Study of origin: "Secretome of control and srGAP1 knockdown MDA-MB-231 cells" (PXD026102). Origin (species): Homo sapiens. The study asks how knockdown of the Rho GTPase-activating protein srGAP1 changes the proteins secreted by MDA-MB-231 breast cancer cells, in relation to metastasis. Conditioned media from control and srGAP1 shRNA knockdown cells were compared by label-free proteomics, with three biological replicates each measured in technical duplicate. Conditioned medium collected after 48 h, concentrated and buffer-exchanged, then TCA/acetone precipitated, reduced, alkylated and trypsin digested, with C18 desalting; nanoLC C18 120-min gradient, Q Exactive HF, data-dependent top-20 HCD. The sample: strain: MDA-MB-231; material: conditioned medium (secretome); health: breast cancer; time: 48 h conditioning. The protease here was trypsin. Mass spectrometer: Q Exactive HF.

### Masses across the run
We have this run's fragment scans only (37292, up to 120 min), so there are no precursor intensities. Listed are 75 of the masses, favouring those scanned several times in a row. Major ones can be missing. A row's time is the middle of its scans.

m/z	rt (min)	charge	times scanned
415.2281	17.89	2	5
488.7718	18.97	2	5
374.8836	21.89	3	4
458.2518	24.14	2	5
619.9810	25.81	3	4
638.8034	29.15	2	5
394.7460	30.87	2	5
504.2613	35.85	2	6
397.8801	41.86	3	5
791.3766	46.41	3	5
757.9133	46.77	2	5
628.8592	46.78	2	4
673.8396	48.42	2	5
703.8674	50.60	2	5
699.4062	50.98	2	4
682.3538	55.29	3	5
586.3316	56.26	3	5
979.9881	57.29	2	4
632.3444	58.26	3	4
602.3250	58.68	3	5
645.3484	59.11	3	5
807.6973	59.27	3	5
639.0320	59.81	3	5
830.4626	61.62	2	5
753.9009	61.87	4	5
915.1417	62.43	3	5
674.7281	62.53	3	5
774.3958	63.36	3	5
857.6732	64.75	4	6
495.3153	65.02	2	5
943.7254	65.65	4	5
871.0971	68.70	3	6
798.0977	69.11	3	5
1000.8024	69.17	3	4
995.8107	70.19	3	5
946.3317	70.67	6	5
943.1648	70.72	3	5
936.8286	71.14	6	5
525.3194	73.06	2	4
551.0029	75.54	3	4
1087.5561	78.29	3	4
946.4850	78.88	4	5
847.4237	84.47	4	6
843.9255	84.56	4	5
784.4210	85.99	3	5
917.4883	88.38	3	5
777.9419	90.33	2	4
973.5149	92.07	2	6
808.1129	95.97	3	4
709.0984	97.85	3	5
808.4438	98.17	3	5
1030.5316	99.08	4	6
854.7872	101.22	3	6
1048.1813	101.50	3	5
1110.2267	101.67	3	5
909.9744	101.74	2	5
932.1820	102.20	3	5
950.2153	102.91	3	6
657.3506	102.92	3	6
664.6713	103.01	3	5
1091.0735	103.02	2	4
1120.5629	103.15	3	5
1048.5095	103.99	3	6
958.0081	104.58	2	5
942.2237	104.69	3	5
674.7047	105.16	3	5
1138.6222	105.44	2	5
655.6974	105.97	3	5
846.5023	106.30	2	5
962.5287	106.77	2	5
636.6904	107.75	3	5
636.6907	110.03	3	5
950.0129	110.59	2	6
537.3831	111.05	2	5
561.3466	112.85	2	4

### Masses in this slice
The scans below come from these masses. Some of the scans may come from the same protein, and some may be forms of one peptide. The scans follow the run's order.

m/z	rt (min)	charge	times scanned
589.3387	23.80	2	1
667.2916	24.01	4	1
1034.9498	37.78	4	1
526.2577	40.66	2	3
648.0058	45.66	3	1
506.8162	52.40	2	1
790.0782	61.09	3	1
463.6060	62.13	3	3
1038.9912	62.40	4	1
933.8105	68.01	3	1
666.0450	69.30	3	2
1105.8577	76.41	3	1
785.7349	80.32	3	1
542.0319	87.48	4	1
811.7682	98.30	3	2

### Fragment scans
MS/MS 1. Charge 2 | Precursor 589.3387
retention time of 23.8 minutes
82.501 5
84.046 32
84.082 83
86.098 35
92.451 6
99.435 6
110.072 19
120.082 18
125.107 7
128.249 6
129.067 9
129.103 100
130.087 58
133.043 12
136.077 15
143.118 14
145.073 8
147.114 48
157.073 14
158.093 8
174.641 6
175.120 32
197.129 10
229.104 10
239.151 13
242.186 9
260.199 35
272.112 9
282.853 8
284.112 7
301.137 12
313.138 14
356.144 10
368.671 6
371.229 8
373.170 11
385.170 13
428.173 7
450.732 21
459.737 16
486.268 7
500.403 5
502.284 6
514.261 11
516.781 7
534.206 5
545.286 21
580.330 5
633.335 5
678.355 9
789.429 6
Fragment annotation:
- Imm-E-H2O, 84.05
- Imm-K-NH3, 84.08
- Imm-L/I, 86.10
- Imm-F, 120.08
- y1-H2O, 129.10
- y1-NH3, 130.09
- y1, 147.11
- b2, 242.19
- b3, 371.23
- y7-H2O++, 459.74
- y8-NH3++, 516.78
- p-H2O++, 580.33
- b5, 633.34
- b6, 789.43
Candidates: {"KLEDFRLEK": 0.75, "VREEFKELK": 0.15}
More than one sequence is compatible with the scan.
From: Bromodomain and WD repeat-containing protein 1 (BRWD1, Q9NSI6), if the peptide is right

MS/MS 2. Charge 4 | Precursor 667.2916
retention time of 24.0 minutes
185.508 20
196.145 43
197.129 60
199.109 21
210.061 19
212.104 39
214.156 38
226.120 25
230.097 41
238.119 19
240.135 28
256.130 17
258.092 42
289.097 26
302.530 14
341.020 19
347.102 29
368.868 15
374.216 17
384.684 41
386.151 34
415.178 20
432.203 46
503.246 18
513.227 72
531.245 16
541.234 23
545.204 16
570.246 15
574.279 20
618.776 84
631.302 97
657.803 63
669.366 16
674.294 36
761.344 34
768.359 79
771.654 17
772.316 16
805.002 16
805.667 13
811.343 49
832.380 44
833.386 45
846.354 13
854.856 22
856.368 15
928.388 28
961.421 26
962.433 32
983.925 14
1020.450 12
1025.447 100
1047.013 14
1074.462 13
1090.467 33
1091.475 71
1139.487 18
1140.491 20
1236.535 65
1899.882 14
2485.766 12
Fragment annotation:
- int. PT, 199.11
- int. PN, 212.10
- int. QP, 226.12
- int. PC(cam)-CO, 230.10
- int. GPT-H2O, 238.12
- int. AAP, 240.14
- int. GPT, 256.13
- int. PC(cam), 258.09
- int. C(cam)Q, 289.10
- int. C(cam)AD, 347.10
- y7++, 384.68
- int. PC(cam)Q, 386.15
- y3-NH3, 415.18
- y3, 432.20
- y4, 503.25
- y9++, 513.23
- y14+++, 541.23
- int. PTC(cam)AD, 545.20
- y10++, 570.25
- y5, 574.28
- y11++, 618.78
- y6, 631.30
- y12-NH3++, 674.29
- y7, 768.36
- y21+++, 805.00
- y14++, 811.34
- y15-NH3++, 846.35
- y15++, 854.86
- y23+++, 856.37
- y8, 928.39
- y9, 1025.45
- y10, 1139.49
- y10 isotope, 1140.49
- y11, 1236.54
Candidates: {"VGPTC(cam)ADEKSPC(cam)QPNPC(cam)HGAAPC(cam)R": 0.99}
From: Agrin (AGRN, O00468)

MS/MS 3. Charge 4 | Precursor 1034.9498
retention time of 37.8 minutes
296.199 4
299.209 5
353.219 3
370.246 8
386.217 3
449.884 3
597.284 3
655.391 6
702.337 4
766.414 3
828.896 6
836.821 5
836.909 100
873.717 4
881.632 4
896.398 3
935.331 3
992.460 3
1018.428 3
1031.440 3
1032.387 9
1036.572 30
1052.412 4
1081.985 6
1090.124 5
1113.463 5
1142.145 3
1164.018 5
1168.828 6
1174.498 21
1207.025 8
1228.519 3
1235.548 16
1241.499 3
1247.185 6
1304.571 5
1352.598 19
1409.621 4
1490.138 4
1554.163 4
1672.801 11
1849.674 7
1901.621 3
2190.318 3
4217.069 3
Fragment annotation:
- b7-H2O, 597.28
- y7, 655.39
- y13++, 702.34
- y16++, 836.91
- y21++, 1081.99
- y32+++, 1142.15
- y33+++, 1174.50
- y23++, 1207.03
- y24++, 1235.55
- y26++, 1352.60
- y27++, 1409.62
- y16, 1672.80
Candidates: {"GVGLAGC(cam)PSAC(cam)QC(cam)NPHGSYGGTC(cam)DPATGQC(cam)SC(cam)RPGVGGLR with an M+1 precursor": 0.45, "GVGLAGC(cam)PSAC(cam)QC(cam)N(deam)PHGSYGGTC(cam)DPATGQC(cam)SC(cam)RPGVGGLR": 0.30, "GVGLAGC(cam)PSAC(cam)Q(deam)C(cam)NPHGSYGGTC(cam)DPATGQC(cam)SC(cam)RPGVGGLR": 0.10}
From: Agrin (AGRN, O00468)

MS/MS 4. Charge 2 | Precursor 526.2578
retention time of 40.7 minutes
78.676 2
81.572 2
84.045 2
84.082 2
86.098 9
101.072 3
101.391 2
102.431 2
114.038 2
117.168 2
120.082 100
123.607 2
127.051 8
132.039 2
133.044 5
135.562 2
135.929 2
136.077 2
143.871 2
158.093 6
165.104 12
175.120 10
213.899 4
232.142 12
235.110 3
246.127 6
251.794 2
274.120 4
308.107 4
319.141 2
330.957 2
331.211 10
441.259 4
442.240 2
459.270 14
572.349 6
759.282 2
Fragment annotation:
- Imm-Q-NH3, 84.05
- Imm-L/I, 86.10
- Imm-Q, 101.07
- Imm-F, 120.08
- Imm-C(cam), 133.04
- y1-NH3, 158.09
- y1, 175.12
- y2, 232.14
- int. FC(cam), 308.11
- y3, 331.21
- y4-H2O, 441.26
- y4-NH3, 442.24
- y4, 459.27
- y5, 572.35
Candidates: {"GDFC(cam)IQVGR": 0.99}
From: Nucleoside diphosphate kinase B (NME2, P22392) (or a close relative)

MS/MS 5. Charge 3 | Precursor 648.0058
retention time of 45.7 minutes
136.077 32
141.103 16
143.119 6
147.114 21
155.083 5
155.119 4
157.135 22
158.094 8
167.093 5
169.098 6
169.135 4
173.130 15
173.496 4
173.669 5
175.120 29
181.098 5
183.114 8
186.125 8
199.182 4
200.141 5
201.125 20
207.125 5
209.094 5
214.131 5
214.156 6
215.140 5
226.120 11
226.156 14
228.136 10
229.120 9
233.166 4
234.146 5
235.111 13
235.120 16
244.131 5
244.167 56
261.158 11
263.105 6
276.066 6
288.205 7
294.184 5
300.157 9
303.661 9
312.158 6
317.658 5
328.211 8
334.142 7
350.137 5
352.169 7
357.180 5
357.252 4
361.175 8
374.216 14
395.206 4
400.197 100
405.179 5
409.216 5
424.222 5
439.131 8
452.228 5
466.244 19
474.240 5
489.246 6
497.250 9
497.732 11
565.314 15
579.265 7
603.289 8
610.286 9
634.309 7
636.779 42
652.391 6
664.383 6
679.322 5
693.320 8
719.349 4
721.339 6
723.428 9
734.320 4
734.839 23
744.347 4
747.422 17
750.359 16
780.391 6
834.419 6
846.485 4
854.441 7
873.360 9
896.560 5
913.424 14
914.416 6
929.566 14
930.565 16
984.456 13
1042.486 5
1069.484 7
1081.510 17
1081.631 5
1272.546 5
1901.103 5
Fragment annotation:
- Imm-Y, 136.08
- y1, 147.11
- b2, 214.13
- y2-H2O, 226.16
- y2, 244.17
- b6++, 317.66
- b7-H2O++, 352.17
- y3, 357.25
- b7++, 361.18
- b4, 400.20
- int. C(cam)YD, 439.13
- b5, 497.25
- b9++, 497.73
- b10++, 579.27
- b6, 634.31
- b11++, 636.78
- b12++, 693.32
- b7, 721.34
- b13-H2O++, 734.84
- b8, 834.42
- b11, 1272.55
Candidates: {"GRADPHSLC(cam)YDITVIPK": 0.99}
From: UL16-binding protein 2 (ULBP2, Q9BZM5)

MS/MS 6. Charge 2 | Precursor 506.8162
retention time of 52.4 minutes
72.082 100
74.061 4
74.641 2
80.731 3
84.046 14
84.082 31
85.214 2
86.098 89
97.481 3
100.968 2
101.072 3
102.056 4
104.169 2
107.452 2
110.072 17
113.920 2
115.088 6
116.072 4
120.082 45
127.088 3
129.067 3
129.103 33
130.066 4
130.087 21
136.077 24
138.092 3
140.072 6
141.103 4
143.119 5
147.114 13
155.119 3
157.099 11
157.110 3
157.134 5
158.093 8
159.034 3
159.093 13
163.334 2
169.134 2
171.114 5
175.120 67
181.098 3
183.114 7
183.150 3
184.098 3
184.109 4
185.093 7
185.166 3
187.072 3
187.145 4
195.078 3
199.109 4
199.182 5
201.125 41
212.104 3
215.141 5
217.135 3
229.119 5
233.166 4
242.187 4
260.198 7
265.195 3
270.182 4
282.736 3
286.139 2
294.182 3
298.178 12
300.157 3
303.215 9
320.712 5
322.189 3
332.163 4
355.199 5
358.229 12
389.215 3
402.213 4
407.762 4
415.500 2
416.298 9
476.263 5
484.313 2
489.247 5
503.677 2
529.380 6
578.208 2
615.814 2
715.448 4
Fragment annotation:
- Imm-V, 72.08
- Imm-E-H2O, 84.05
- Imm-K-NH3, 84.08
- Imm-L/I, 86.10
- Imm-E, 102.06
- int. VG-CO, 129.10
- int. VG, 157.10
- y1-H2O, 157.11
- y1-NH3, 158.09
- a2, 171.11
- y1, 175.12
- b2-H2O, 181.10
- int. GE, 187.07
- b2, 199.11
- int. IK, 242.19
- y4++, 265.20
- a3, 270.18
- int. VGE, 286.14
- b3, 298.18
- int. GEI, 300.16
- y2, 303.22
- y5-H2O++, 320.71
- b4, 355.20
- y6++, 358.23
- y7++, 407.76
- y3, 416.30
- int. EIIK, 484.31
- y4, 529.38
- y6, 715.45
Candidates: {"(fo)-GLVGEIIKR": 0.85}
From: Nucleoside diphosphate kinase B (NME2, P22392) (or a close relative)

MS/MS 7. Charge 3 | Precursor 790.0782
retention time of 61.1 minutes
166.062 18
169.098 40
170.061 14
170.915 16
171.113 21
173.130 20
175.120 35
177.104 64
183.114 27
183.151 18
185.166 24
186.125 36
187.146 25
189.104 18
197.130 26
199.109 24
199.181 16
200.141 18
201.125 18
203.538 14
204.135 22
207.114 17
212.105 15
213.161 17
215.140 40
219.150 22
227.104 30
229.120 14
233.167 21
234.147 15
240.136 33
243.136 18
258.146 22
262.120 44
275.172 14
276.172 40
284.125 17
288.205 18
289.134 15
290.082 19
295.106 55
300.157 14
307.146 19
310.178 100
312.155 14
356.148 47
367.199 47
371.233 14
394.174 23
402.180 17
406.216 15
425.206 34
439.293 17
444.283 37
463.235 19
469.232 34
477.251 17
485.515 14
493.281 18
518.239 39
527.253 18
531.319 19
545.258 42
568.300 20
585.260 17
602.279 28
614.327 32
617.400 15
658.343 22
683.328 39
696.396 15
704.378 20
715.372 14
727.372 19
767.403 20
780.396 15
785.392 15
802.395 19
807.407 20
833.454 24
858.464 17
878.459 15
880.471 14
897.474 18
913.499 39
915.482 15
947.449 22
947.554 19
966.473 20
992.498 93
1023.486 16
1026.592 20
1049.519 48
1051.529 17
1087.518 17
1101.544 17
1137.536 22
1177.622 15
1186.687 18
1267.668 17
Fragment annotation:
- y2, 310.18
- y3, 425.21
- b5-NH3, 585.26
- b5, 602.28
- b6, 715.37
- y11++, 727.37
- b7, 802.40
- b8-H2O, 897.47
- b8, 915.48
- y8, 992.50
- b9, 1101.54
- y10, 1267.67
Candidates: {"(cam)-SAEKEISLWFKPEELVDYK": 0.10, "SAEK(cam)EISLWFKPEELVDYK": 0.05, "SAE(cam)KEISLWFKPEELVDYK": 0.05, "SAEKE(cam)ISLWFKPEELVDYK": 0.05}
The peaks do not settle the modification site.
From: Nucleoside diphosphate kinase B (NME2, P22392), if the peptide is right

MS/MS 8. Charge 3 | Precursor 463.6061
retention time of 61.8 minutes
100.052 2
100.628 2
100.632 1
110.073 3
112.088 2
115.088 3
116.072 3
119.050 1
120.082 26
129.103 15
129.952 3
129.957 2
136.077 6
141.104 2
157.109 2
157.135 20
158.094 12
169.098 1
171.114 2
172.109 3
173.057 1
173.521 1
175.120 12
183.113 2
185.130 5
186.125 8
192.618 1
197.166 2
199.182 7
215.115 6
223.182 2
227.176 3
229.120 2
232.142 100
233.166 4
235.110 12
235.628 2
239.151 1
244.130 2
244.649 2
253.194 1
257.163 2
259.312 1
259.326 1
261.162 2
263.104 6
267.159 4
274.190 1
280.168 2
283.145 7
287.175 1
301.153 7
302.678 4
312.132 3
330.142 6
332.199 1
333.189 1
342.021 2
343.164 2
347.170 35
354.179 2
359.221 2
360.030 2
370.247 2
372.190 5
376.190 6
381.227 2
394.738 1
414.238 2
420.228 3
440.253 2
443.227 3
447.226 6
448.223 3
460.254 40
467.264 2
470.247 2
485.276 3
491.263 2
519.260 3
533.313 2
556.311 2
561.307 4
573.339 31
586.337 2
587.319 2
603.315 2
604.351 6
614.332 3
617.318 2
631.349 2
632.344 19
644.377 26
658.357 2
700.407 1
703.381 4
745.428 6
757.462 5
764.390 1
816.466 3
Fragment annotation:
- Imm-R-NH3, 112.09
- Imm-F, 120.08
- y1-H2O, 157.11
- int. LA-CO, 157.14
- y1-NH3, 158.09
- b2-NH3, 169.10
- int. DG, 173.06
- y1, 175.12
- int. LA, 185.13
- b2, 186.13
- int. LL-CO, 199.18
- y2-NH3, 215.12
- int. LL, 227.18
- int. LD, 229.12
- y2, 232.14
- int. FL-CO, 233.17
- int. DF-CO, 235.11
- int. KD, 244.13
- int. FL, 261.16
- int. DF, 263.10
- b3-H2O, 283.15
- y5++, 287.18
- b3, 301.15
- y3-NH3, 330.14
- int. FLA, 332.20
- y3, 347.17
- int. DFL, 376.19
- a4, 420.23
- y4-NH3, 443.23
- int. DFLA, 447.23
- b4, 448.22
- y4, 460.25
- a5, 533.31
- y5-NH3, 556.31
- b5, 561.31
- y5, 573.34
- a6, 604.35
- b6-H2O, 614.33
- b6, 632.34
- y6, 644.38
- b7, 745.43
- y7, 757.46
- b8, 816.47
Candidates: {"GKDFLALALLDGR": 0.99}
From: Agrin (AGRN, O00468)

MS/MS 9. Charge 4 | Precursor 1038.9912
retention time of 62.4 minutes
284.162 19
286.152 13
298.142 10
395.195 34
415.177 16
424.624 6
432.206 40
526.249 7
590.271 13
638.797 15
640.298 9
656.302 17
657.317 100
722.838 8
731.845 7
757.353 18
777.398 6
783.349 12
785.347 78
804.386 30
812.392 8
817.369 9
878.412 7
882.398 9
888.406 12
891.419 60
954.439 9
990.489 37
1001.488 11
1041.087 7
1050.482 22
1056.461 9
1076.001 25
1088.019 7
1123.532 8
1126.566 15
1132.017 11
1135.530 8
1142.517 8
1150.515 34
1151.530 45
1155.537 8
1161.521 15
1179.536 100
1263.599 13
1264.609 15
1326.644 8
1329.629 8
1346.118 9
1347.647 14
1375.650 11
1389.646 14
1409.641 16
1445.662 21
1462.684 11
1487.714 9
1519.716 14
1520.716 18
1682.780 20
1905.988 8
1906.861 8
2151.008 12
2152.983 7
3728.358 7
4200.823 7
Fragment annotation:
- int. PVS, 284.16
- b2, 286.15
- int. PAE, 298.14
- int. EPPA, 395.20
- y3-NH3, 415.18
- y3, 432.21
- b11++, 590.27
- b12++, 638.80
- y5-NH3, 640.30
- b6, 656.30
- y5, 657.32
- b14-H2O++, 722.84
- b14++, 731.85
- a7, 757.35
- b7, 785.35
- y6, 804.39
- b23+++, 878.41
- b8, 882.40
- y7, 891.42
- y8, 990.49
- b27+++, 1001.49
- b10, 1050.48
- y18++, 1076.00
- b20++, 1123.53
- y9, 1150.52
- a11, 1151.53
- b11-H2O, 1161.52
- b11, 1179.54
- y10, 1263.60
- y10 isotope, 1264.61
- b13, 1375.65
- b25++, 1409.64
- b14-NH3, 1445.66
- b14, 1462.68
- y13, 1519.72
- y13 isotope, 1520.72
- y14, 1682.78
- y16, 1906.86
- y18, 2151.01
Candidates: {"ERPGSEEPPAEPVSFYTQPFSHYGQALC(cam)VSFPQPC(cam)R with an M+1 precursor": 0.70, "ERPGSEEPPAEPVSFYTQ(deam)PFSHYGQALC(cam)VSFPQPC(cam)R": 0.15}
Either deamidation, or the instrument picked a heavier isotope.
From: Aminopeptidase B (RNPEP, Q9H4A4)

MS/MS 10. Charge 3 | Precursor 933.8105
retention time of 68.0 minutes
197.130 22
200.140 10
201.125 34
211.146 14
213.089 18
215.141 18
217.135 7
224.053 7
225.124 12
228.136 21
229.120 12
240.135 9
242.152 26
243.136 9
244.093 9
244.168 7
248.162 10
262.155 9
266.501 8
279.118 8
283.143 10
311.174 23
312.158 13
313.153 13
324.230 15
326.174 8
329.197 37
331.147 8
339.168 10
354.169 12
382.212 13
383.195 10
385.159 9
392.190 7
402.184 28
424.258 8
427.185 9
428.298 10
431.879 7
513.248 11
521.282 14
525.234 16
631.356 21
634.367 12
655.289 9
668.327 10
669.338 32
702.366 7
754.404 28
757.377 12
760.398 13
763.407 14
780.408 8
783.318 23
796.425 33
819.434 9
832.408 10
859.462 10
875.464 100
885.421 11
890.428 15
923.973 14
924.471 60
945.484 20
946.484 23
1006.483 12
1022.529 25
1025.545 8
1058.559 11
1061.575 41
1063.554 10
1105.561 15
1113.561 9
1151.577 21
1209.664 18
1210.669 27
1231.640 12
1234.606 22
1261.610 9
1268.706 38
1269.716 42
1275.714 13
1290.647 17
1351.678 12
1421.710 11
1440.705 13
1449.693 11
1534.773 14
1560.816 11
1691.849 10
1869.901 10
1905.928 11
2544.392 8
Fragment annotation:
- b2-NH3, 225.12
- b2, 242.15
- y2, 248.16
- y6++, 382.21
- b3-NH3, 385.16
- b3, 402.18
- y4, 521.28
- y5, 634.37
- y6, 763.41
- y7-NH3, 859.46
- b8, 924.47
- y9, 1061.58
- y11, 1275.71
- b17-H2O, 1905.93
Candidates: {"IQC(cam)LPPSQDEEVQTIGQIELC(cam)LTK": 0.90}
From: Ribonuclease T2 (RNASET2, O00584)

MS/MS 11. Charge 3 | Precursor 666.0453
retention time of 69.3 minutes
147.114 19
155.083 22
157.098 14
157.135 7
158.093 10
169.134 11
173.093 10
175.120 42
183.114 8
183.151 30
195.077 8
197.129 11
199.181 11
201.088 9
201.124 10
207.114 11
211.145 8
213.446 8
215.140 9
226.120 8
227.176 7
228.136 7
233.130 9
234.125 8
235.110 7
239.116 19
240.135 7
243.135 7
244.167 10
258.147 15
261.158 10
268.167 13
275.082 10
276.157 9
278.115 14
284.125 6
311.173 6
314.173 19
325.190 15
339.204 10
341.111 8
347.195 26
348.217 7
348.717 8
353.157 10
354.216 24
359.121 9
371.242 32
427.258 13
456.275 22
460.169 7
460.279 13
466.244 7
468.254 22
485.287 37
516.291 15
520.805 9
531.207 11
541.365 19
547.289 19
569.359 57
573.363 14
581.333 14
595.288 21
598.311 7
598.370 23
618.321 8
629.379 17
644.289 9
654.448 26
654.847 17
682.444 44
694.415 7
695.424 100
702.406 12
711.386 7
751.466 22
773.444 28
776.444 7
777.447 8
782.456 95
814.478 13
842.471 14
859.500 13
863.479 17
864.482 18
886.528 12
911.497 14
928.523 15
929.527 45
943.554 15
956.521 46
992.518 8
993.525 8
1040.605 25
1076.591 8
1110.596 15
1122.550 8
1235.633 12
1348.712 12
Fragment annotation:
- y1, 147.11
- y2-H2O, 258.15
- int. PGL, 268.17
- y2, 276.16
- int. LAE, 314.17
- int. PGLA, 339.20
- y3, 347.20
- int. LAEL, 427.26
- b3, 456.28
- y4, 460.28
- y10++, 520.81
- a4, 541.37
- b9-NH3++, 547.29
- b4, 569.36
- y5, 573.36
- int. PGLAEL, 581.33
- a5, 654.45
- b5, 682.44
- y6, 702.41
- y7, 773.44
- a6, 814.48
- b6, 842.47
- y8, 886.53
- y16-H2O++, 911.50
- a7, 928.52
- y9, 943.55
- b7, 956.52
- y10, 1040.61
- b9, 1110.60
Candidates: {"RWLLLC(cam)NPGLAELIAEK": 0.99}
From: Glycogen phosphorylase, liver form (PYGL, P06737)
Further peaks fit a co-eluting peptide: THNLEPYFESFINNLR [z=3] - y1 175.12, b2 239.12, b3 353.16, b4 466.24, y4 516.29, b5 595.29, y5 629.38, y6 776.44, y7 863.48, y8 992.52

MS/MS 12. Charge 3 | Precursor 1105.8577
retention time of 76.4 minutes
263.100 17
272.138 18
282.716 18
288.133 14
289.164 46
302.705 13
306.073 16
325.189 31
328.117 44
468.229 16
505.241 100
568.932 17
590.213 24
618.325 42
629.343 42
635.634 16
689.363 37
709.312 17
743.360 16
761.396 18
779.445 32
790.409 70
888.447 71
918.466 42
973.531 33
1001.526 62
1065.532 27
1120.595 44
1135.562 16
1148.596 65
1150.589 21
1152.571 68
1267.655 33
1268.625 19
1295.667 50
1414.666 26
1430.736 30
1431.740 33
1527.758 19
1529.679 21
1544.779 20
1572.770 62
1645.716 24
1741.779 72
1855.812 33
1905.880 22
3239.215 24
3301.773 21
Fragment annotation:
- y2-NH3, 272.14
- y2, 289.16
- int. PDD, 328.12
- y4, 505.24
- int. PDDFD, 590.21
- y5, 618.33
- b5, 629.34
- y6, 689.36
- b6-NH3, 743.36
- y7, 790.41
- b7, 888.45
- y8, 918.47
- a8, 973.53
- b8, 1001.53
- y9, 1065.53
- a9, 1120.60
- b9, 1148.60
- y10, 1152.57
- b10, 1295.67
- y12, 1414.67
- y13, 1529.68
- a12, 1544.78
- b12, 1572.77
- y15, 1741.78
- y16, 1855.81
Candidates: {"RFPVEMQIFFYNPDDFDSFQTAISENR with an M+2 precursor": 0.99}
From: Receptor-type tyrosine-protein phosphatase gamma (PTPRG, P23470)

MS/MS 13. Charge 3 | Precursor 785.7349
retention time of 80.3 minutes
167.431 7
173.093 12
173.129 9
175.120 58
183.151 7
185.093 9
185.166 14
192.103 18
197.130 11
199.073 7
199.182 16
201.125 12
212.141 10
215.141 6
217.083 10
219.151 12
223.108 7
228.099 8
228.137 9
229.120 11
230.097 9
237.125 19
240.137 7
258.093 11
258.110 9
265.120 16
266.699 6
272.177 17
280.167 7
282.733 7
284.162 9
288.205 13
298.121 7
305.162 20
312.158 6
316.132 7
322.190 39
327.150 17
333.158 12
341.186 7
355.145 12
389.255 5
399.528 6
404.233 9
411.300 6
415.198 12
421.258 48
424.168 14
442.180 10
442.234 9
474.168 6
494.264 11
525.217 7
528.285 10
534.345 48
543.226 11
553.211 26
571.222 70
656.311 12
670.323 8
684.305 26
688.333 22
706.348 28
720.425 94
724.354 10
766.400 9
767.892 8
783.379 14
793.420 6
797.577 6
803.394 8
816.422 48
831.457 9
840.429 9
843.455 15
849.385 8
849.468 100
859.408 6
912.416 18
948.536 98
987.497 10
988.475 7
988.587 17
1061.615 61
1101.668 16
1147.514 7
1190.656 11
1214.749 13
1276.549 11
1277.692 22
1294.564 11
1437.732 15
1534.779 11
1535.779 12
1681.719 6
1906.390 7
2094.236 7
Fragment annotation:
- int. SL-CO, 173.13
- y1, 175.12
- int. LT-H2O, 197.13
- int. SE-H2O, 199.07
- int. SL, 201.13
- int. LT, 215.14
- int. SE, 217.08
- int. VE, 229.12
- int. PC(cam)-CO, 230.10
- a2, 237.13
- int. PC(cam), 258.09
- b2, 265.12
- int. EW-H2O, 298.12
- y2-NH3, 305.16
- int. EW, 316.13
- y2, 322.19
- int. PPC(cam), 355.15
- y3-NH3, 404.23
- int. VEW, 415.20
- y3, 421.26
- int. PPC(cam)S, 442.18
- int. PC(cam)SE, 474.17
- int. IVEW, 528.29
- y4, 534.35
- int. PPC(cam)SE, 571.22
- int. PPC(cam)SEI, 684.31
- b7-H2O, 706.35
- y5, 720.43
- b7, 724.35
- y12++, 767.89
- b8-H2O, 803.39
- y13++, 816.42
- y6-H2O, 831.46
- y6, 849.47
- y7, 948.54
- y8, 1061.62
- b11-H2O, 1147.51
- y9, 1190.66
- b12-H2O, 1276.55
- y10, 1277.69
- b12, 1294.56
- y11, 1437.73
- y12, 1534.78
- y12 isotope, 1535.78
Candidates: {"YTGSLTTPPC(cam)SEIVEWIVFR": 0.99}
From: Receptor-type tyrosine-protein phosphatase gamma (PTPRG, P23470)

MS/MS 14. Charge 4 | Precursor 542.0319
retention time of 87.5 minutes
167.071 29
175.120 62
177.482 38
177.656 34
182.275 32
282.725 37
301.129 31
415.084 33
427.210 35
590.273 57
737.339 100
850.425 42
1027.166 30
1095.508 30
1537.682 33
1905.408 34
Fragment annotation:
- y1, 175.12
- int. YH, 301.13
- y3, 427.21
- y4, 590.27
- y5, 737.34
- y6, 850.43
- y8, 1095.51
Candidates: {"QPDLFKDIINMLFYHDR": 0.90}
From: Glycogen phosphorylase, liver form (PYGL, P06737)

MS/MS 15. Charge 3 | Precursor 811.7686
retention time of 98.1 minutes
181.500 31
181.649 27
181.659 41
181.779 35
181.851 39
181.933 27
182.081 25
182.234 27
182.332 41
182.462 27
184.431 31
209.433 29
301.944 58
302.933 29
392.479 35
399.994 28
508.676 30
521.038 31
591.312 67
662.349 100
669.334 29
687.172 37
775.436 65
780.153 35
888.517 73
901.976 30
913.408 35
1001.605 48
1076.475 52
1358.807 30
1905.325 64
Fragment annotation:
- y5, 591.31
- y6, 662.35
- b6, 669.33
- y7, 775.44
- y8, 888.52
- b8, 913.41
- y9, 1001.61
- b9, 1076.48
Candidates: {"GFHLDVEDYLSGVLILASELSR": 0.90}
From: Translin (TSN, Q15631)

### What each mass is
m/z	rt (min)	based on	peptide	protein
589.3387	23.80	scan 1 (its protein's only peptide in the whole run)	KLEDFRLEK (uncertain)	BRWD1, if the peptide is right (rests on one peptide)
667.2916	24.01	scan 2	VGPTC(cam)ADEKSPC(cam)QPNPC(cam)HGAAPC(cam)R	AGRN
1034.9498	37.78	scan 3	GVGLAGC(cam)PSAC(cam)QC(cam)NPHGSYGGTC(cam)DPATGQC(cam)SC(cam)RPGVGGLR with an M+1 precursor (modification uncertain)	AGRN
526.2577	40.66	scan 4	GDFC(cam)IQVGR	NME2 (or a close relative)
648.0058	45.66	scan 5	GRADPHSLC(cam)YDITVIPK	ULBP2
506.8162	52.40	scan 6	(fo)-GLVGEIIKR	NME2 (or a close relative)
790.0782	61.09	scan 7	(cam)-SAEKEISLWFKPEELVDYK (only a guess)	NME2, if the peptide is right
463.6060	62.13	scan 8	GKDFLALALLDGR	AGRN
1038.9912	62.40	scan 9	ERPGSEEPPAEPVSFYTQPFSHYGQALC(cam)VSFPQPC(cam)R with an M+1 precursor (uncertain)	RNPEP
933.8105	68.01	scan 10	IQC(cam)LPPSQDEEVQTIGQIELC(cam)LTK	RNASET2
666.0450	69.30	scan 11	RWLLLC(cam)NPGLAELIAEK	PYGL
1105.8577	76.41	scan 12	RFPVEMQIFFYNPDDFDSFQTAISENR with an M+2 precursor	PTPRG
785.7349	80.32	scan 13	YTGSLTTPPC(cam)SEIVEWIVFR	PTPRG
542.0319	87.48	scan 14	QPDLFKDIINMLFYHDR	PYGL
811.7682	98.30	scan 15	GFHLDVEDYLSGVLILASELSR	TSN

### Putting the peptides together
- Scans 2, 3 and 8: 3 peptides of Agrin (AGRN, O00468). These scans cover residues 783-822, 1417-1429 and 1581-1604 of its 2068 residues.
- Scans 4 and 6: 2 peptides of Nucleoside diphosphate kinase B (NME2, P22392). These scans cover residues 19-27 and 106-114 of its 152 residues. Each could also come from a close relative. Scan 7 may belong here too.
- Scans 11 and 14: 2 peptides of Glycogen phosphorylase, liver form (PYGL, P06737). These scans cover residues 491-507 and 755-771 of its 847 residues.
- Scans 12 and 13: 2 peptides of Receptor-type tyrosine-protein phosphatase gamma (PTPRG, P23470). These scans cover residues 169-195 and 252-271 of its 1445 residues.